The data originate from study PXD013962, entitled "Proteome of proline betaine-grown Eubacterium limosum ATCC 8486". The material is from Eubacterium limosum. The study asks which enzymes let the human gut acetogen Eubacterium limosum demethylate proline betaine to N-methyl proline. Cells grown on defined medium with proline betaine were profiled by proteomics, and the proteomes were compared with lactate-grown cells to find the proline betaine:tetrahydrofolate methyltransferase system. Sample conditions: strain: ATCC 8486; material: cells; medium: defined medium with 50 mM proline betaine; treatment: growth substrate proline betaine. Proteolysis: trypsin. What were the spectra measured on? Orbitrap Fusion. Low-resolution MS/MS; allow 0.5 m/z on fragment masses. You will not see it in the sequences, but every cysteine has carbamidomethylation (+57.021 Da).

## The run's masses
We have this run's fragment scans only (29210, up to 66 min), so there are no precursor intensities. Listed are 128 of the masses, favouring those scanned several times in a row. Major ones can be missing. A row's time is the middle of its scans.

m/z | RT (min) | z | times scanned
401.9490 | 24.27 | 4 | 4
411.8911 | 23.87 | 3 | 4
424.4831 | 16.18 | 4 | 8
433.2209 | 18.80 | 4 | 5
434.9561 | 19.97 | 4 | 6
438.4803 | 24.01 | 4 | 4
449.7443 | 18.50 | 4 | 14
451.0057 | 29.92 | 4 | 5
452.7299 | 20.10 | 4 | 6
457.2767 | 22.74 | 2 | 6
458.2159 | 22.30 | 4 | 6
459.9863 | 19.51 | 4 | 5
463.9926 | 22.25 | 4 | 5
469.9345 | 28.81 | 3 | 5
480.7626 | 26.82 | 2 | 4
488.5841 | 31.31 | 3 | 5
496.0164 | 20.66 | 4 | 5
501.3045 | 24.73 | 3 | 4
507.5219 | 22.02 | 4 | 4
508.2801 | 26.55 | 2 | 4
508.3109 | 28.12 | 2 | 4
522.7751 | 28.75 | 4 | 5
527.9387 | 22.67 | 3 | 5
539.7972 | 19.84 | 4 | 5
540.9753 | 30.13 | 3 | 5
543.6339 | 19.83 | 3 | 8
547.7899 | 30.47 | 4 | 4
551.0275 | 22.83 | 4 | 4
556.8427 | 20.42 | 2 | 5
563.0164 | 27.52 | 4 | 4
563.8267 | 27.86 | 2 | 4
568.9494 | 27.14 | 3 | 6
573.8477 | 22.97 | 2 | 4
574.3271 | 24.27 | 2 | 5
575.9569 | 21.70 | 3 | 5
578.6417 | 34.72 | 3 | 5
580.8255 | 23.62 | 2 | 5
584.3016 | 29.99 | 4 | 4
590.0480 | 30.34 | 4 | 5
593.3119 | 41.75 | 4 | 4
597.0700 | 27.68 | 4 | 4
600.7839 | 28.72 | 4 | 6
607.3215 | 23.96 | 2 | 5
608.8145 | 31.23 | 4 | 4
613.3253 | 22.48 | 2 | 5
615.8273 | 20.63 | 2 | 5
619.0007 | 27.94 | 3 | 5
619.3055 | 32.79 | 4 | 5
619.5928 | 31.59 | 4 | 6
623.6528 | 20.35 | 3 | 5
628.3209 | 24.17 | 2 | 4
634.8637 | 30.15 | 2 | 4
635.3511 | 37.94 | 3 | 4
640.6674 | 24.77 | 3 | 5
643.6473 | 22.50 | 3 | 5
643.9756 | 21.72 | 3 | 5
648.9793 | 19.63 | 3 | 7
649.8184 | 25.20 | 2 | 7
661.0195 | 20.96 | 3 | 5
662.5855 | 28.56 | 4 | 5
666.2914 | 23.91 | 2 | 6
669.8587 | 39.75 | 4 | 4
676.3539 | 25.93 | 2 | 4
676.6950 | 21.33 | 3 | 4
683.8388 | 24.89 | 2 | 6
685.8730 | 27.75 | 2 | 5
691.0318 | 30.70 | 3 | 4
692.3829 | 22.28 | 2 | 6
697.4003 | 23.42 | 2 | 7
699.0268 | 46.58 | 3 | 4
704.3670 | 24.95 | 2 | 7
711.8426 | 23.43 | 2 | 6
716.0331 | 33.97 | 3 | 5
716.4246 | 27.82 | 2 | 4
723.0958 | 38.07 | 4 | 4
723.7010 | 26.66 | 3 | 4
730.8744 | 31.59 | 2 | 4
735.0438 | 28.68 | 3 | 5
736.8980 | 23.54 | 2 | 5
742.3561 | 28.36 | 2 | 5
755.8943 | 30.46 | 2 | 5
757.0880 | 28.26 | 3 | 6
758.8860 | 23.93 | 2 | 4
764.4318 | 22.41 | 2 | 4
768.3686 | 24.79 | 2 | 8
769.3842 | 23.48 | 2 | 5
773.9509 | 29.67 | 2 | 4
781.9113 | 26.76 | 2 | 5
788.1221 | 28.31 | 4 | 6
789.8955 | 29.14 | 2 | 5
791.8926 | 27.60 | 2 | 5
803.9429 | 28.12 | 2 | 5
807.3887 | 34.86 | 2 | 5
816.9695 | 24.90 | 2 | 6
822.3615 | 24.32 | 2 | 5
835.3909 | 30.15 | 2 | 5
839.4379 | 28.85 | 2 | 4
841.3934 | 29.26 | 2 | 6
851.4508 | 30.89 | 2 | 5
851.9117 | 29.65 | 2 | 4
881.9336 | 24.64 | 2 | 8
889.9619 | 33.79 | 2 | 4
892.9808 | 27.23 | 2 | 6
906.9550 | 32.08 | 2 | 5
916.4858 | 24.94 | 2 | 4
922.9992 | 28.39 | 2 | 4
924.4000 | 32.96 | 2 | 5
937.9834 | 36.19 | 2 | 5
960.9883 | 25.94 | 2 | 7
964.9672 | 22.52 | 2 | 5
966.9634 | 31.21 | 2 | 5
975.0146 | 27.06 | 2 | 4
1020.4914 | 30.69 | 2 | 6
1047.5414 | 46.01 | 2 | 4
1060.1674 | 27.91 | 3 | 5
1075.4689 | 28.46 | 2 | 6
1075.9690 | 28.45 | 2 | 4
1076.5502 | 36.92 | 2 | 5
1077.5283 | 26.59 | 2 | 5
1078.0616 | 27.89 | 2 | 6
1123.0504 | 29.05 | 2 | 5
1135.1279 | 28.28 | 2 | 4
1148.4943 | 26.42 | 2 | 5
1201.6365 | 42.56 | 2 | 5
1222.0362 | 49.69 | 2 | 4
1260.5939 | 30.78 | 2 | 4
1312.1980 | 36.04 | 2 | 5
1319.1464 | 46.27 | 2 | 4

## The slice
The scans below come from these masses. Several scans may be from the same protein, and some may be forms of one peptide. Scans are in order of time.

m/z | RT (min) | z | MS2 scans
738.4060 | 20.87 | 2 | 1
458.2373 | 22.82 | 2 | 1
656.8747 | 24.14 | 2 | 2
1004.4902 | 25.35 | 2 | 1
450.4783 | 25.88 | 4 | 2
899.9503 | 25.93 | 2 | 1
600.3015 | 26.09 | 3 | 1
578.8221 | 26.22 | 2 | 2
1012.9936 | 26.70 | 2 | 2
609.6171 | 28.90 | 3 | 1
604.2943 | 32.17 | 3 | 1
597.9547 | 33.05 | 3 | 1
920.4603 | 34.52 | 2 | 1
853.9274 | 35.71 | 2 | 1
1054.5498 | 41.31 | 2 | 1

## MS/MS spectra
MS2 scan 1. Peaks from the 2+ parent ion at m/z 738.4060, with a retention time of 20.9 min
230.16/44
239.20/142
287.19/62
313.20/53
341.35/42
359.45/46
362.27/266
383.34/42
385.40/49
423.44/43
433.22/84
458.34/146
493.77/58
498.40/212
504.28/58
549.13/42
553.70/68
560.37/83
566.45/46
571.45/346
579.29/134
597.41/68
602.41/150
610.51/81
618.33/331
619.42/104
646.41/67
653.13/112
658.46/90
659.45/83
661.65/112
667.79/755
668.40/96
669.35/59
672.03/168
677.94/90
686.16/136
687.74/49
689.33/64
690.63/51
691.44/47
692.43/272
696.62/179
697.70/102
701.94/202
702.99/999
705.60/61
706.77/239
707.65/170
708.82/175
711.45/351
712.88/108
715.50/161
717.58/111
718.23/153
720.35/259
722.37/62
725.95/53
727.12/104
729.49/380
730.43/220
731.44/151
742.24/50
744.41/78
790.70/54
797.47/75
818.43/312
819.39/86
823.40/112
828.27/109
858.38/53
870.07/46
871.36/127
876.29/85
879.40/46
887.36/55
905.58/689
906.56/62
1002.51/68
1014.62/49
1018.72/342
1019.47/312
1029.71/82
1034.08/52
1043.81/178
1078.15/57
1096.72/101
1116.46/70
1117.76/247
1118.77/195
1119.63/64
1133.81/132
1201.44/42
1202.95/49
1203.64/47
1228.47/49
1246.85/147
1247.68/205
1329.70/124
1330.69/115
Call: TKEVLSSLNAASQK
How sure: secure
Protein: Phosphoribosylformylglycinamidine synthase (B2M23_13550, A0AAC9QVH2)
Explained peaks:
362.27 → y3 +SQK
433.22 → y4 +A
504.28 → y5 +A
618.33 → y6 +N
818.43 → y8 +SL
905.58 → y9 +S
1018.72 → y10 +L
1117.76 → y11 +V
1246.85 → y12 +E
230.16 → b2 +TK
359.45 → b3 +E
458.34 → b4 +V
571.45 → b5 +L
658.46 → b6 +S
1043.81 → b10
1329.70 → b13 +ASQ
341.35 → b3-H2O
1096.72 → b11-H2O
729.49 → precursor-H2O++
619.42 → y6 M+1
819.39 → y8 M+1
906.56 → y9 M+1
1118.77 → y11 M+1
1330.69 → b13 M+1

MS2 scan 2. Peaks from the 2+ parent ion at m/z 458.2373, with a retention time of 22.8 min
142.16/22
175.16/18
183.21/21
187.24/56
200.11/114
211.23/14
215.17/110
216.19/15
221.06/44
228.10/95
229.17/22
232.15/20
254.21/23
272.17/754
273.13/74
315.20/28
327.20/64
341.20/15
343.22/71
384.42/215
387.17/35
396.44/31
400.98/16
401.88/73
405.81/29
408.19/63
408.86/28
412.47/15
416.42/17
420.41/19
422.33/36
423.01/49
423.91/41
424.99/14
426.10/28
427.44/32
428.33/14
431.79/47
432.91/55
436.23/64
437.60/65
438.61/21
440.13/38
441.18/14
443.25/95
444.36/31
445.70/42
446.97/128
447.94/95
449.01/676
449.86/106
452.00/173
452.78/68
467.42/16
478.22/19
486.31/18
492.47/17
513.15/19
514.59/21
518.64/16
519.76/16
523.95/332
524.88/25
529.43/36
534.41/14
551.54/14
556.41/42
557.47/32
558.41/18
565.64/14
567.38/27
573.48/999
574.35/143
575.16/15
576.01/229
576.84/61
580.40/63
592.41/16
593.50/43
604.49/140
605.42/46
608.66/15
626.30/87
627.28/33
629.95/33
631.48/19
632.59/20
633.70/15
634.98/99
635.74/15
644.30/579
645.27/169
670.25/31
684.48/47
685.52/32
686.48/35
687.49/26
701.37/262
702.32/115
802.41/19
Call: LTGAWDPR
How sure: secure
Protein: Phosphoribosylformylglycinamidine synthase (B2M23_13550, A0AAC9QVH2)
Explained peaks:
387.17 → y3 +DPR
573.48 → y4 +W
644.30 → y5 +A
701.37 → y6 +G
215.17 → b2 +LT
343.22 → b4 +GA
529.43 → b5 +W
187.24 → a2
315.20 → a4
272.17 → y2 or b3
626.30 → b6-H2O or y5-H2O
449.01 → precursor-H2O++
574.35 → y4 M+1
645.27 → y5 M+1
702.32 → y6 M+1

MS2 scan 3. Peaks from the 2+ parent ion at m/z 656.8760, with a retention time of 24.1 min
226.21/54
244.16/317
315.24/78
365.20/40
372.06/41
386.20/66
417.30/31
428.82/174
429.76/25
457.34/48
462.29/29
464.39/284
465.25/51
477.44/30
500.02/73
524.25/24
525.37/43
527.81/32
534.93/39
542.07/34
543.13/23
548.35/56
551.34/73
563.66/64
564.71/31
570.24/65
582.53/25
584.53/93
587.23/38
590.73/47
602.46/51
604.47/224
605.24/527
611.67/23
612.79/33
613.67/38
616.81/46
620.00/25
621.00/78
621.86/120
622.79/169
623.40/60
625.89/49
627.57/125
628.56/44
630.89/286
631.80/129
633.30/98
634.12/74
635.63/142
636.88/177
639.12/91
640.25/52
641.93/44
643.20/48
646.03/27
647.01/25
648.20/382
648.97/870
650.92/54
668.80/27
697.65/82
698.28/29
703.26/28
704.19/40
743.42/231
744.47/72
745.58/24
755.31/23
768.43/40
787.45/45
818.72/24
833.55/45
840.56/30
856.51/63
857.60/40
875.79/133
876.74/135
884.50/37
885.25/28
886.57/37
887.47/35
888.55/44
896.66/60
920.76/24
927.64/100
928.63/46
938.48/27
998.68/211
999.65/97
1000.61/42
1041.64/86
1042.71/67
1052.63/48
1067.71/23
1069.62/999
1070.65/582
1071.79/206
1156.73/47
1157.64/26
Call: RMEVGAVIAAAPK
How sure: secure
Protein: Phosphoribosylformylglycinamidine synthase (B2M23_13550, A0AAC9QVH2)
Explained peaks:
244.16 → y2 +PK
315.24 → y3 +A
386.20 → y4 +A
457.34 → y5 +A
896.66 → y10
1156.73 → y12 +ME
417.30 → b3 +RME
743.42 → b7
856.51 → b8 +I
428.82 → b8++
927.64 → b9 +A
464.39 → b9++
998.68 → b10 +A
1069.62 → b11 +A
226.21 → y2-H2O
1052.63 → b11-NH3
1041.64 → a11
648.20 → precursor-H2O++
744.47 → b7 M+1
857.60 → b8 M+1
928.63 → b9 M+1
999.65 → b10 M+1
1070.65 → b11 M+1
1157.64 → y12 M+1

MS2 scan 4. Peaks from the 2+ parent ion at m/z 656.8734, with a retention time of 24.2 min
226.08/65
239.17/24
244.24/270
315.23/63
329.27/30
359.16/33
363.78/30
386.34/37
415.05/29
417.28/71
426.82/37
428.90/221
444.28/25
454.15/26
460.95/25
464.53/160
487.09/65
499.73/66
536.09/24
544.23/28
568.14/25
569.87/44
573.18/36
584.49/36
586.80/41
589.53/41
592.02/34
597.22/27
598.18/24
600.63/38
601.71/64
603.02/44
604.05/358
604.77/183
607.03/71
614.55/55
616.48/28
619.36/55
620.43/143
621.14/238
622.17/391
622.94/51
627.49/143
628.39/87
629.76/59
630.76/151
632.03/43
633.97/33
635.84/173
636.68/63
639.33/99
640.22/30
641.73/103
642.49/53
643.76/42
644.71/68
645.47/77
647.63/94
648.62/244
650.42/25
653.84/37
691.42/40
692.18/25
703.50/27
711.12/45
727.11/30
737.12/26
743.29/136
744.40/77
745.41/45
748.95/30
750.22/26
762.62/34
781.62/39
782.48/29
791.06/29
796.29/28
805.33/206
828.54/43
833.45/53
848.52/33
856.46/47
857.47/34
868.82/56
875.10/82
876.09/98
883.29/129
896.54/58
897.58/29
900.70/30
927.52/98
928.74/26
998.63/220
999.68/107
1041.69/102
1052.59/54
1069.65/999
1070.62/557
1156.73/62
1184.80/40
The same precursor as scan 3 and at about the same time. Recurring here: scan 3's b9++, b10, b11, y2, y3, y4, y10 and y12.
Call: RMEVGAVIAAAPK
How sure: secure
Protein: Phosphoribosylformylglycinamidine synthase (B2M23_13550, A0AAC9QVH2)
Explained peaks:
244.24 → y2 +PK
315.23 → y3 +A
386.34 → y4 +A
896.54 → y10
1156.73 → y12 +ME
417.28 → b3 +RME
856.46 → b8
428.90 → b8++
927.52 → b9 +A
464.53 → b9++
998.63 → b10 +A
1069.65 → b11 +A
1052.59 → b11-NH3
828.54 → a8
1041.69 → a11
897.58 → y10 M+1
999.68 → b10 M+1
1070.62 → b11 M+1

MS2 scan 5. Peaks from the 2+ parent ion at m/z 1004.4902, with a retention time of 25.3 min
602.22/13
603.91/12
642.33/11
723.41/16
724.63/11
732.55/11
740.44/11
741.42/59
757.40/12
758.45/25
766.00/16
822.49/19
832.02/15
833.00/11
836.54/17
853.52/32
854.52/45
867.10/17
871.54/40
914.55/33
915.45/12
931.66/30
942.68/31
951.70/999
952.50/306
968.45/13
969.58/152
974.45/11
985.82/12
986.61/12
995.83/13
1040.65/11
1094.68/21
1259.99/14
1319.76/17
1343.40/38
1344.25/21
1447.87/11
Call: HRYEVNDEYIQTLAEK
How sure: probable
Protein: CTP synthase (pyrG, A0AAC9QYV7)
Explained peaks:
1094.68 → y9
914.55 → b7
931.66 → b15++
915.45 → b7 M+1

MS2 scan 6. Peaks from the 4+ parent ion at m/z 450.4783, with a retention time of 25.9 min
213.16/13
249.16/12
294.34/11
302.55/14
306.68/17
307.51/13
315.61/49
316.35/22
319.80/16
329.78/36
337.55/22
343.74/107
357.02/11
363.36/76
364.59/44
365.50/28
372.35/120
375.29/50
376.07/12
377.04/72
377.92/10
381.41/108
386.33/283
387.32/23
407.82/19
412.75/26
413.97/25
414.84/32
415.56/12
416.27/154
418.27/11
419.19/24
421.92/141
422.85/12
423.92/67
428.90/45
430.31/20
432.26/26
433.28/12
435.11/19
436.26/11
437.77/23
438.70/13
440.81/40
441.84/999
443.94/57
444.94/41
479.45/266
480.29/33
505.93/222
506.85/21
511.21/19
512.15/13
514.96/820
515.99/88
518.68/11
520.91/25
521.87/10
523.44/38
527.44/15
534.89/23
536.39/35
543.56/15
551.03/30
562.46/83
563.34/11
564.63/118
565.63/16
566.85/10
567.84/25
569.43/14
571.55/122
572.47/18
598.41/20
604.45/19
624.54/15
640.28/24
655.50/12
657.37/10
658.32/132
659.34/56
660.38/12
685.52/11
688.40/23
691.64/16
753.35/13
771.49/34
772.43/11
Call: EHPFFIATQAHPEFK
How sure: secure
Protein: CTP synthase (pyrG, A0AAC9QYV7)
Explained peaks:
428.90 → y7++
514.96 → y9++ +AT
343.74 → y9+++
571.55 → y10++ +I
381.41 → y10+++
658.32 → b5
771.49 → b6 +I
386.33 → b6++
421.92 → b7++ +A
536.39 → b9++ +TQ
562.46 → y10-H2O++
479.45 → y8++ or y12+++
659.34 → b5 M+1
772.43 → b6 M+1

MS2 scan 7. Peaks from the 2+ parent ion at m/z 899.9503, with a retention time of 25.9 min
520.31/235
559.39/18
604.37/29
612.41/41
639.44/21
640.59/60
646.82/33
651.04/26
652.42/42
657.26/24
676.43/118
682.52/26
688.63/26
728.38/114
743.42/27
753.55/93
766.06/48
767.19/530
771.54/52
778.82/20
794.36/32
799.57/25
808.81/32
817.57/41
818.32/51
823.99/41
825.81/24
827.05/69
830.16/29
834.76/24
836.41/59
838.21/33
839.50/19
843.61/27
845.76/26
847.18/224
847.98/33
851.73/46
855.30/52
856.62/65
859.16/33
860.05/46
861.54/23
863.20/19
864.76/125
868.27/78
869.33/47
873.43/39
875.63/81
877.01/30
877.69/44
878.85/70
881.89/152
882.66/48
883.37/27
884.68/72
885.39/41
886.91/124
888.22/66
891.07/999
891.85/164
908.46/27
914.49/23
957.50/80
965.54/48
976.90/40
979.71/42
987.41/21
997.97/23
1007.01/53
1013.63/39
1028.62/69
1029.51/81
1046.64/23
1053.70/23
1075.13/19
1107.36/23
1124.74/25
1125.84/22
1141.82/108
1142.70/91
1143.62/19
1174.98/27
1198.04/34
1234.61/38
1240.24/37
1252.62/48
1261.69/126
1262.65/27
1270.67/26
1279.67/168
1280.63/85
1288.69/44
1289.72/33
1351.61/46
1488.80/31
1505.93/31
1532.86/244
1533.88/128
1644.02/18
Call: EHPFFIATQAHPEFK
How sure: secure
Protein: CTP synthase (pyrG, A0AAC9QYV7)
Explained peaks:
520.31 → y4
728.38 → y6 +AH
957.50 → y8 +TQ
1028.62 → y9 +A
1141.82 → y10 +I
1288.69 → y11 +F
1532.86 → y13 +PF
767.19 → y13++
771.54 → b6
1279.67 → b11
639.44 → y5-H2O
839.50 → y7-NH3
1270.67 → y11-H2O
1261.69 → b11-H2O
1488.80 → b13-NH3
743.42 → a6
753.55 → b13++ or b6-H2O
891.07 → precursor-H2O++
1280.63 → b11 M+1
1289.72 → y11 M+1
1533.88 → y13 M+1

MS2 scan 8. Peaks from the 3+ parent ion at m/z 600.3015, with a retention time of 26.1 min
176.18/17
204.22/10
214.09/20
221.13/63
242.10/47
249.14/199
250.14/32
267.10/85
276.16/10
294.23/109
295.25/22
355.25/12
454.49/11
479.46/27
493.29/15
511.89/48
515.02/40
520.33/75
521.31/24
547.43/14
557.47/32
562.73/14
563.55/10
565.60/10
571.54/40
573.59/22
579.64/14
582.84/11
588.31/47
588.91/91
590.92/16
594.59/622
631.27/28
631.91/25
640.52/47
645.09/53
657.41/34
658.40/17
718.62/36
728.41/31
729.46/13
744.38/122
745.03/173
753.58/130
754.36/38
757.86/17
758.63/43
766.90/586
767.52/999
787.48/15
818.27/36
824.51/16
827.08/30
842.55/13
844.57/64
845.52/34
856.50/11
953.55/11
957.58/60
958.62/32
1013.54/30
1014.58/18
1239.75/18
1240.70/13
The same neutral mass as scan 7, in a different charge state and at about the same time. Shared peaks include that scan's y4, y6, y8 and y13++.
Call: EHPFFIATQAHPEFK
How sure: secure
Protein: CTP synthase (pyrG, A0AAC9QYV7)
Explained peaks:
294.23 → y2 +FK
520.33 → y4 +PE
657.41 → y5 +H
728.41 → y6 +A
856.50 → y7 +Q
957.58 → y8 +T
515.02 → y9++ +A
571.54 → y10++ +I
645.09 → y11++ +F
718.62 → y12++ +F
766.90 → y13++ +P
511.89 → y13+++
557.47 → y14+++ +H
267.10 → b2 +EH
753.58 → b13++
249.14 → b2-H2O
744.38 → b13-H2O++
594.59 → precursor-H2O+++
521.31 → y4 M+1
729.46 → y6 M+1
958.62 → y8 M+1

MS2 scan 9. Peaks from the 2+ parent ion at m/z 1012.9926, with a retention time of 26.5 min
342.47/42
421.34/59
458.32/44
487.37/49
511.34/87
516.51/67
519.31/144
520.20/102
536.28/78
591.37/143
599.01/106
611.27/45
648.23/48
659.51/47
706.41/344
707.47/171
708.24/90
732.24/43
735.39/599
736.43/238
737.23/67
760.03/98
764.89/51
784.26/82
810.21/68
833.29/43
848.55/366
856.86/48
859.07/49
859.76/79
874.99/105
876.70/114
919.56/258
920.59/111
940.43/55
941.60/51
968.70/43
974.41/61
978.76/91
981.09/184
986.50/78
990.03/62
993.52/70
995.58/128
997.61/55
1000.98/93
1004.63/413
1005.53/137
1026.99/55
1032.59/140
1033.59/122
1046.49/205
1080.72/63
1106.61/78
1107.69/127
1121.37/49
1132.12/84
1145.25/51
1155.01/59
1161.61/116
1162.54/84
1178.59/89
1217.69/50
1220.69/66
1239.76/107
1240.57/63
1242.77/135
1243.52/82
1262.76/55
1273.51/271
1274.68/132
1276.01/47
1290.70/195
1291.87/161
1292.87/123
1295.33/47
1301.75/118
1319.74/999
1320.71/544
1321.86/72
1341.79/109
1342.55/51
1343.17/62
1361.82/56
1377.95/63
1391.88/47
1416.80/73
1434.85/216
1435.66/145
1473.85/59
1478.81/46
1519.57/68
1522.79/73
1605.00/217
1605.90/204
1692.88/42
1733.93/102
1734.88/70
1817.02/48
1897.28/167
Call: KYEGLDGTELAISESQER
How sure: secure
Protein: Phosphoribosylformylglycinamidine synthase (B2M23_13550, A0AAC9QVH2)
Explained peaks:
519.31 → y4
648.23 → y5 +E
735.39 → y6 +S
848.55 → y7 +I
919.56 → y8 +A
1032.59 → y9 +L
1161.61 → y10 +E
1319.74 → y12 +GT
1434.85 → y13 +D
1605.00 → y15 +GL
1733.93 → y16 +E
421.34 → b3 +KYE
591.37 → b5 +GL
706.41 → b6 +D
993.52 → b9 +GTE
1106.61 → b10 +L
1290.70 → b12 +AI
1301.75 → y12-H2O
1416.80 → y13-H2O
1478.81 → a14
707.47 → b6 M+1
736.43 → y6 M+1
920.59 → y8 M+1
1162.54 → y10 M+1
1291.87 → b12 M+1
1320.71 → y12 M+1
1435.66 → y13 M+1
1605.90 → y15 M+1
1734.88 → y16 M+1

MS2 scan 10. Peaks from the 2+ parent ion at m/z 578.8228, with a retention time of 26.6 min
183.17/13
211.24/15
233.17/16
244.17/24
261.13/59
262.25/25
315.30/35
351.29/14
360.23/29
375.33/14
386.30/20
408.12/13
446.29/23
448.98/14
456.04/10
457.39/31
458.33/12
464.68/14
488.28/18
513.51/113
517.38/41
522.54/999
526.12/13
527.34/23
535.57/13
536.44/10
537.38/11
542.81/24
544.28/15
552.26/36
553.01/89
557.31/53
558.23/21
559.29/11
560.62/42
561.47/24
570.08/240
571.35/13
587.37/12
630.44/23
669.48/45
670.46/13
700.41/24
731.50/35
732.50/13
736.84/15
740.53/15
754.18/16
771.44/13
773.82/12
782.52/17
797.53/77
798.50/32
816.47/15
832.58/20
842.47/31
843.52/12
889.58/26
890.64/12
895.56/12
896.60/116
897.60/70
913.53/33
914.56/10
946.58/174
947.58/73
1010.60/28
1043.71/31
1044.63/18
Relative to scan 4, the neutral mass is about 156.10 Da lighter. Shared peaks include that scan's y2, y3, y4 and y10. Moved by the same mass: that scan's b3 to 261.13 (b2 here), b8 to 700.41 (b7 here), b10 to 842.47 (b9 here), b11 to 913.53 (b10 here).
Call: MEVGAVIAAAPK
How sure: secure
Protein: Phosphoribosylformylglycinamidine synthase (B2M23_13550, A0AAC9QVH2)
Explained peaks:
244.17 → y2 +PK
315.30 → y3 +A
386.30 → y4 +A
457.39 → y5 +A
669.48 → y7 +VI
797.53 → y9 +GA
896.60 → y10 +V
513.51 → y11++ +E
261.13 → b2 +ME
360.23 → b3 +V
700.41 → b7
842.47 → b9 +AA
913.53 → b10 +A
1010.60 → b11 +P
570.08 → precursor-H2O++
458.33 → y5 M+1
670.46 → y7 M+1
798.50 → y9 M+1
843.52 → b9 M+1
897.60 → y10 M+1
914.56 → b10 M+1

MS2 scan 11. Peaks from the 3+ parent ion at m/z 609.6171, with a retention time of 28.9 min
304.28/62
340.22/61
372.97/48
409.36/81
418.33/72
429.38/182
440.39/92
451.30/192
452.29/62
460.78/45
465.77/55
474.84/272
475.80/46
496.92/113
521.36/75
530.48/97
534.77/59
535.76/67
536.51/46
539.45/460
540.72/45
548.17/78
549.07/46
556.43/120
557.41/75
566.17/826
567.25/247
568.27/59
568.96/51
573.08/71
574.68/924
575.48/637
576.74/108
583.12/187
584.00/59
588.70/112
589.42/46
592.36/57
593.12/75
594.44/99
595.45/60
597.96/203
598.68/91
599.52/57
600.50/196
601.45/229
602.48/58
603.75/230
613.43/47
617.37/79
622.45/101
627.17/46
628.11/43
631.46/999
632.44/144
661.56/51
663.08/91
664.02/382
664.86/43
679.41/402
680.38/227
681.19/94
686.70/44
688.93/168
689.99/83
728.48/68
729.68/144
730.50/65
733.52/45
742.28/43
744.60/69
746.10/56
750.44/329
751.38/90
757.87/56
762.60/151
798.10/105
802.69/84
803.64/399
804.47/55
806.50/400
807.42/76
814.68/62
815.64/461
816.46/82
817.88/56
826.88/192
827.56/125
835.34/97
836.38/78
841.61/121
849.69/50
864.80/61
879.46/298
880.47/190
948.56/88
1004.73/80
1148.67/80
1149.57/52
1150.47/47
Call: HTTFSTCIEAIDFER
How sure: uncertain
Competing matches: HTTFSTCLEAIDFER (uncertain)
The sequence fits with Ile and with Leu.
Protein: Phosphoribosylformylglycinamidine synthase (B2M23_13550, A0AAC9QVH2)
Explained peaks (first sequence):
304.28 → y2 +ER
451.30 → y3 +F
566.17 → y4 +D
679.41 → y5 +I
750.44 → y6 +A
879.46 → y7 +E
440.39 → y7++
496.92 → y8++ +I
576.74 → y9++ +C
744.60 → y12++ +FST
340.22 → b3 +HTT
835.34 → b7
418.33 → b7++
948.56 → b8 +I
474.84 → b8++
539.45 → b9++ +E
1148.67 → b10 +A
574.68 → b10++
631.46 → b11++ +I
688.93 → b12++ +D
762.60 → b13++ +F
826.88 → b14++ +E
409.36 → b7-H2O++
530.48 → b9-H2O++
622.45 → b11-H2O++
603.75 → precursor-H2O+++
452.29 → y3 M+1
567.25 → y4 M+1
680.38 → y5 M+1
751.38 → y6 M+1
880.47 → y7 M+1
1149.57 → b10 M+1

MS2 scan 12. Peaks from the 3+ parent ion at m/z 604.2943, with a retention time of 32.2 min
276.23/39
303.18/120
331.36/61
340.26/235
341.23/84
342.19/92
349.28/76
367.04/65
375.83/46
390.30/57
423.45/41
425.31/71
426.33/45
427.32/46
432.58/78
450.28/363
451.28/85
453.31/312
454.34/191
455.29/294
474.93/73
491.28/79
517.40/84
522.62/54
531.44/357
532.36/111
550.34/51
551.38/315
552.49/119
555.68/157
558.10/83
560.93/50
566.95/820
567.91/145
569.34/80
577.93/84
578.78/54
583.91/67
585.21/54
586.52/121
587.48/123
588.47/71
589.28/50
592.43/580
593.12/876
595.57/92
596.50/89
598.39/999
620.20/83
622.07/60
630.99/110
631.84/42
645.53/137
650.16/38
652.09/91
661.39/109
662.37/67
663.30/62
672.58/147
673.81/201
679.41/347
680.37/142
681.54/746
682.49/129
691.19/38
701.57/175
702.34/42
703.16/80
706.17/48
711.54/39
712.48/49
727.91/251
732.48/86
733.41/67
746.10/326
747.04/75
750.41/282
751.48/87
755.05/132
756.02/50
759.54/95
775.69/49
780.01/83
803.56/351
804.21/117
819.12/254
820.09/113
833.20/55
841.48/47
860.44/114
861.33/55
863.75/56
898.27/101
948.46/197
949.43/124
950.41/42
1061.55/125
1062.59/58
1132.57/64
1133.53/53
Call: AGFNTEAQELAQTFQR
How sure: secure
Protein: Phosphoribosylformylglycinamidine synthase (B2M23_13550, A0AAC9QVH2)
Explained peaks:
303.18 → y2 +QR
450.28 → y3 +F
551.38 → y4 +T
679.41 → y5 +Q
340.26 → y5++
750.41 → y6 +A
560.93 → y9++ +QEL
711.54 → y12++ +TEA
390.30 → b4
491.28 → b5 +T
620.20 → b6 +E
948.46 → b9 +AQE
1061.55 → b10 +L
531.44 → b10++
1132.57 → b11 +A
566.95 → b11++
630.99 → b12++ +Q
681.54 → b13++ +T
755.05 → b14++ +F
819.12 → b15++ +Q
587.48 → y10-H2O++
759.54 → y13-H2O++
672.58 → b13-H2O++
746.10 → b14-H2O++
598.39 → precursor-H2O+++
451.28 → y3 M+1
552.49 → y4 M+1
680.37 → y5 M+1
751.48 → y6 M+1
949.43 → b9 M+1
1062.59 → b10 M+1
1133.53 → b11 M+1

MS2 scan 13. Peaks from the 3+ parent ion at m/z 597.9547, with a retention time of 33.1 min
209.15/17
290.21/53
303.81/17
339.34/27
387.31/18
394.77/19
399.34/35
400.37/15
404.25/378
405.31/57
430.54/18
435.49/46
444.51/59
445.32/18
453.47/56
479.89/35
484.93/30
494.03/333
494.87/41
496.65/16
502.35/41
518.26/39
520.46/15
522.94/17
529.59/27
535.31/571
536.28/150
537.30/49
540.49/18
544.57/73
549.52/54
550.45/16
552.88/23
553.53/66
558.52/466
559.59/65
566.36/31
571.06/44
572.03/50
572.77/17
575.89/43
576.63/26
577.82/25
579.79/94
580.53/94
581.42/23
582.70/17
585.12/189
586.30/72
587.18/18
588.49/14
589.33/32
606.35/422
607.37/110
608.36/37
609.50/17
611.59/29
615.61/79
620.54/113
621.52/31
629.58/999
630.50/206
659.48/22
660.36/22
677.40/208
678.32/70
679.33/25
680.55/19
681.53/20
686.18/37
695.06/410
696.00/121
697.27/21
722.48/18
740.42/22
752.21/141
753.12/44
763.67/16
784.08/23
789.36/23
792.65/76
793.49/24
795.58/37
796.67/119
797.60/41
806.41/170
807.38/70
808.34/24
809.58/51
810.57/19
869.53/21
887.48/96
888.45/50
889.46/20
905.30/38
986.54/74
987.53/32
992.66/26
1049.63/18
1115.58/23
Call: AHPLFSSFVEAAMNDR
How sure: secure
Protein: CTP synthase (pyrG, A0AAC9QYV7)
Explained peaks:
290.21 → y2 +DR
404.25 → y3 +N
535.31 → y4 +M
606.35 → y5 +A
677.40 → y6 +A
806.41 → y7 +E
566.36 → b5
740.42 → b7 +SS
887.48 → b8 +F
986.54 → b9 +V
494.03 → b9++
1115.58 → b10 +E
558.52 → b10++
629.58 → b12++ +AA
695.06 → b13++ +M
752.21 → b14++ +N
589.33 → y5-NH3
660.36 → y6-NH3
789.36 → y7-NH3
869.53 → b8-H2O
585.12 → b11-H2O++
620.54 → b12-H2O++
405.31 → y3 M+1
536.28 → y4 M+1
607.37 → y5 M+1
807.38 → y7 M+1
987.53 → b9 M+1

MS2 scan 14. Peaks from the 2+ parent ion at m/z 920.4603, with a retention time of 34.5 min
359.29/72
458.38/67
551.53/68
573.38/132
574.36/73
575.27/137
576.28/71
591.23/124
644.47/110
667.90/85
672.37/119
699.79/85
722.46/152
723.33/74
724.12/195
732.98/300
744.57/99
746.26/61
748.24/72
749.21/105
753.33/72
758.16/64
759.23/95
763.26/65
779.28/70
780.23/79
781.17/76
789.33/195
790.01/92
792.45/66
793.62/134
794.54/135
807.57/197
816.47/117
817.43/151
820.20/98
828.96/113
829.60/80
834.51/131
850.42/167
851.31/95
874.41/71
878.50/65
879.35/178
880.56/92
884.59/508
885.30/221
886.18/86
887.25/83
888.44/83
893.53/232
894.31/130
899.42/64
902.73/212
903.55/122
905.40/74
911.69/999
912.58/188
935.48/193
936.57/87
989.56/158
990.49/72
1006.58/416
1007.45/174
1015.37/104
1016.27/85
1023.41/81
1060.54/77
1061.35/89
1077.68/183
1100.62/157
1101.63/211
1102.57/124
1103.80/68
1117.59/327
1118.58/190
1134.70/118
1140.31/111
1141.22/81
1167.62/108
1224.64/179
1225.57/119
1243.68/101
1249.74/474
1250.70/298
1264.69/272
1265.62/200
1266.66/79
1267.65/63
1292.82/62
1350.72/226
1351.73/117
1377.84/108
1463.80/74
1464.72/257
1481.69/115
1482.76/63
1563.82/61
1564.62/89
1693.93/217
Call: DFLNTN[+0.9840]GAAQYADVLVK
How sure: probable
Protein: Phosphoribosylformylglycinamidine synthase (B2M23_13550, A0AAC9QVH2)
Explained peaks:
359.29 → y3 +LVK
458.38 → y4 +V
644.47 → y6 +AD
807.57 → y7 +Y
935.48 → y8 +Q
1006.58 → y9 +A
1077.68 → y10 +A
1134.70 → y11 +G
1249.74 → y12 +N[+0.9840]
1350.72 → y13 +T
732.98 → y14++ +N
591.23 → b5
763.26 → b7 +N[+0.9840]G
834.51 → b8 +A
905.40 → b9 +A
1481.69 → b14
1693.93 → b16 +LV
989.56 → y9-NH3
1060.54 → y10-NH3
1117.59 → y11-NH3
746.26 → b7-NH3
816.47 → b8-H2O
817.43 → b8-NH3
888.44 → b9-NH3
1015.37 → b10-H2O
1463.80 → b14-H2O
573.38 → y5 or b5-H2O
1464.72 → y14 or b14-NH3
911.69 → precursor-H2O++
936.57 → y8 M+1
990.49 → y9-NH3 M+1
1007.45 → y9 M+1
1016.27 → b10-H2O M+1
1118.58 → y11-NH3 M+1
1250.70 → y12 M+1
1351.73 → y13 M+1
1482.76 → b14 M+1

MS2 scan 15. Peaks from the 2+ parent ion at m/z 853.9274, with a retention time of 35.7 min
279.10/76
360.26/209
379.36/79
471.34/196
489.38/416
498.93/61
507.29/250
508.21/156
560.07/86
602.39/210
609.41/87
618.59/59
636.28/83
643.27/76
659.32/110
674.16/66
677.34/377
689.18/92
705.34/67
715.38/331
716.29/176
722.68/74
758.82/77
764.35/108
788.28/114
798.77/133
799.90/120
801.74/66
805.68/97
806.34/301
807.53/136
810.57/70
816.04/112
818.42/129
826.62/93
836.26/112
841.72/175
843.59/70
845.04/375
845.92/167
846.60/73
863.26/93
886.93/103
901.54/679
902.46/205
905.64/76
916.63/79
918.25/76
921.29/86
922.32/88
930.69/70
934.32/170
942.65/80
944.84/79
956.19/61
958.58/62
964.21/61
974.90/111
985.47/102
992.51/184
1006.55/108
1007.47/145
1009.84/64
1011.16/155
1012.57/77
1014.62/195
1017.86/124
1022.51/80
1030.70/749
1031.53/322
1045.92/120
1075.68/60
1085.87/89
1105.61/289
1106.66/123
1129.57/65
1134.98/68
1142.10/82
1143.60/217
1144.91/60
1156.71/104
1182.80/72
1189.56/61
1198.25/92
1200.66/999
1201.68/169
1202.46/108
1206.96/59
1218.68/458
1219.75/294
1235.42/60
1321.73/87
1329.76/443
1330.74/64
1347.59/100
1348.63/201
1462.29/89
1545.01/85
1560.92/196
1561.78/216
Call: YDVEGLEGELLENVK
How sure: secure
Protein: Phosphoribosylformylglycinamidine synthase (B2M23_13550, A0AAC9QVH2)
Explained peaks:
489.38 → y4
602.39 → y5 +L
715.38 → y6 +L
901.54 → y8 +GE
1030.70 → y9 +E
1143.60 → y10 +L
1200.66 → y11 +G
1329.76 → y12 +E
279.10 → b2 +YD
507.29 → b4 +VE
677.34 → b6 +GL
806.34 → b7 +E
992.51 → b9 +GE
1105.61 → b10 +L
1218.68 → b11 +L
1347.59 → b12 +E
1560.92 → b14 +NV
471.34 → y4-H2O
1012.57 → y9-H2O
1182.80 → y11-H2O
659.32 → b6-H2O
360.26 → y3 or b3-H2O
845.04 → precursor-H2O++
716.29 → y6 M+1
807.53 → b7 M+1
902.46 → y8 M+1
1031.53 → y9 M+1
1106.66 → b10 M+1
1201.68 → y11 M+1
1219.75 → b11 M+1
1330.74 → y12 M+1
1561.78 → b14 M+1

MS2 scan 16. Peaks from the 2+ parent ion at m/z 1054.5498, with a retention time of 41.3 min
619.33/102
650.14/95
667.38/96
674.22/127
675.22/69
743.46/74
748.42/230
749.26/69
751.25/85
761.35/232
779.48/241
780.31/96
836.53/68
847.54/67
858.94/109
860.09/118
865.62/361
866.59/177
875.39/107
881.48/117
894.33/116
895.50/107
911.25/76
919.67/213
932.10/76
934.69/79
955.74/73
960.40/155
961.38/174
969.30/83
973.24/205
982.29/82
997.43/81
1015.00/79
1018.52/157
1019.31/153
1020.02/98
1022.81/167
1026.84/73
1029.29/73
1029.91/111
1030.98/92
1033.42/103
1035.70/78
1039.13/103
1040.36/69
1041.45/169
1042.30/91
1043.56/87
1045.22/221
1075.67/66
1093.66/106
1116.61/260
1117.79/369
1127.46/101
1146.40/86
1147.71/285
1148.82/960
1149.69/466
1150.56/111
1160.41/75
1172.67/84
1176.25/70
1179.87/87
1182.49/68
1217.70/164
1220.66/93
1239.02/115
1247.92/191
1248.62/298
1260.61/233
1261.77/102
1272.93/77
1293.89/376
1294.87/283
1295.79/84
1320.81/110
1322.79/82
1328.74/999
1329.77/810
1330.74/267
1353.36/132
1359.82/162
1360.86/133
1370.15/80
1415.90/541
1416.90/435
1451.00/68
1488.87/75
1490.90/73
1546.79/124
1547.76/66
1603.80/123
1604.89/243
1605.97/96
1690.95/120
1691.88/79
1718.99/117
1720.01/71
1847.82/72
Call: GLVFSGMSPDGVLVEMVELK isolated at M+1
How sure: secure
Protein: CTP synthase (pyrG, A0AAC9QYV7)
Explained peaks:
619.33 → y5
748.42 → y6 +E
847.54 → y7 +V
960.40 → y8 +L
1116.61 → y10 +GV
1328.74 → y12 +PD
1415.90 → y13 +S
1546.79 → y14 +M
1603.80 → y15 +G
1690.95 → y16 +S
919.67 → y17++ +F
969.30 → y18++ +V
779.48 → b8
1147.71 → b12
1260.61 → b13 +L
1359.82 → b14 +V
1488.87 → b15 +E
1718.99 → b17 +MV
1847.82 → b18 +E
674.22 → b7-H2O
761.35 → b8-H2O
1045.22 → precursor-H2O++
675.22 → b7-H2O M+1
749.26 → y6 M+1
780.31 → b8 M+1
1261.77 → b13 M+1
1329.77 → y12 M+1
1360.86 → b14 M+1
1416.90 → y13 M+1
1547.76 → y14 M+1
1691.88 → y16 M+1
1720.01 → b17 M+1

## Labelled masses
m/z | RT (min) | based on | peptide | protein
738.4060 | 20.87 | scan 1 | TKEVLSSLNAASQK | Phosphoribosylformylglycinamidine synthase (A0AAC9QVH2)
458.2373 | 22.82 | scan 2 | LTGAWDPR | Phosphoribosylformylglycinamidine synthase (A0AAC9QVH2)
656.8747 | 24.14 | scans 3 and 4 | RMEVGAVIAAAPK | Phosphoribosylformylglycinamidine synthase (A0AAC9QVH2)
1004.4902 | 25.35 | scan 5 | HRYEVNDEYIQTLAEK | pyrG
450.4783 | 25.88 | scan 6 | EHPFFIATQAHPEFK | pyrG
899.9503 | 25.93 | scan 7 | EHPFFIATQAHPEFK | pyrG
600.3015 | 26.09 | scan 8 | EHPFFIATQAHPEFK | pyrG
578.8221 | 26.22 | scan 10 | MEVGAVIAAAPK | Phosphoribosylformylglycinamidine synthase (A0AAC9QVH2)
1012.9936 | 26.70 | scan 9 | KYEGLDGTELAISESQER | Phosphoribosylformylglycinamidine synthase (A0AAC9QVH2)
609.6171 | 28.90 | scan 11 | HTTFSTCIEAIDFER (I or L uncertain) | Phosphoribosylformylglycinamidine synthase (A0AAC9QVH2)
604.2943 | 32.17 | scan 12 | AGFNTEAQELAQTFQR | Phosphoribosylformylglycinamidine synthase (A0AAC9QVH2)
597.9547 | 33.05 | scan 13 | AHPLFSSFVEAAMNDR | pyrG
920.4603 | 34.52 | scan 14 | DFLNTN[+0.9840]GAAQYADVLVK | Phosphoribosylformylglycinamidine synthase (A0AAC9QVH2)
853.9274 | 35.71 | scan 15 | YDVEGLEGELLENVK | Phosphoribosylformylglycinamidine synthase (A0AAC9QVH2)
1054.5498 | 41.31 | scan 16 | GLVFSGMSPDGVLVEMVELK isolated at M+1 | pyrG

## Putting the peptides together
- Scans 1, 2, 3, 4, 9, 10, 11, 12, 14 and 15: 9 peptides of Phosphoribosylformylglycinamidine synthase (B2M23_13550, A0AAC9QVH2). These scans cover residues 11-26, 42-56, 226-240, 361-368, 418-430, 534-551, 602-618 and 636-649 of its 1237 residues.
- Scans 5, 6, 7, 8, 13 and 16: 4 peptides of CTP synthase (pyrG, A0AAC9QYV7). These scans cover residues 464-514 and 520-535 of its 540 residues.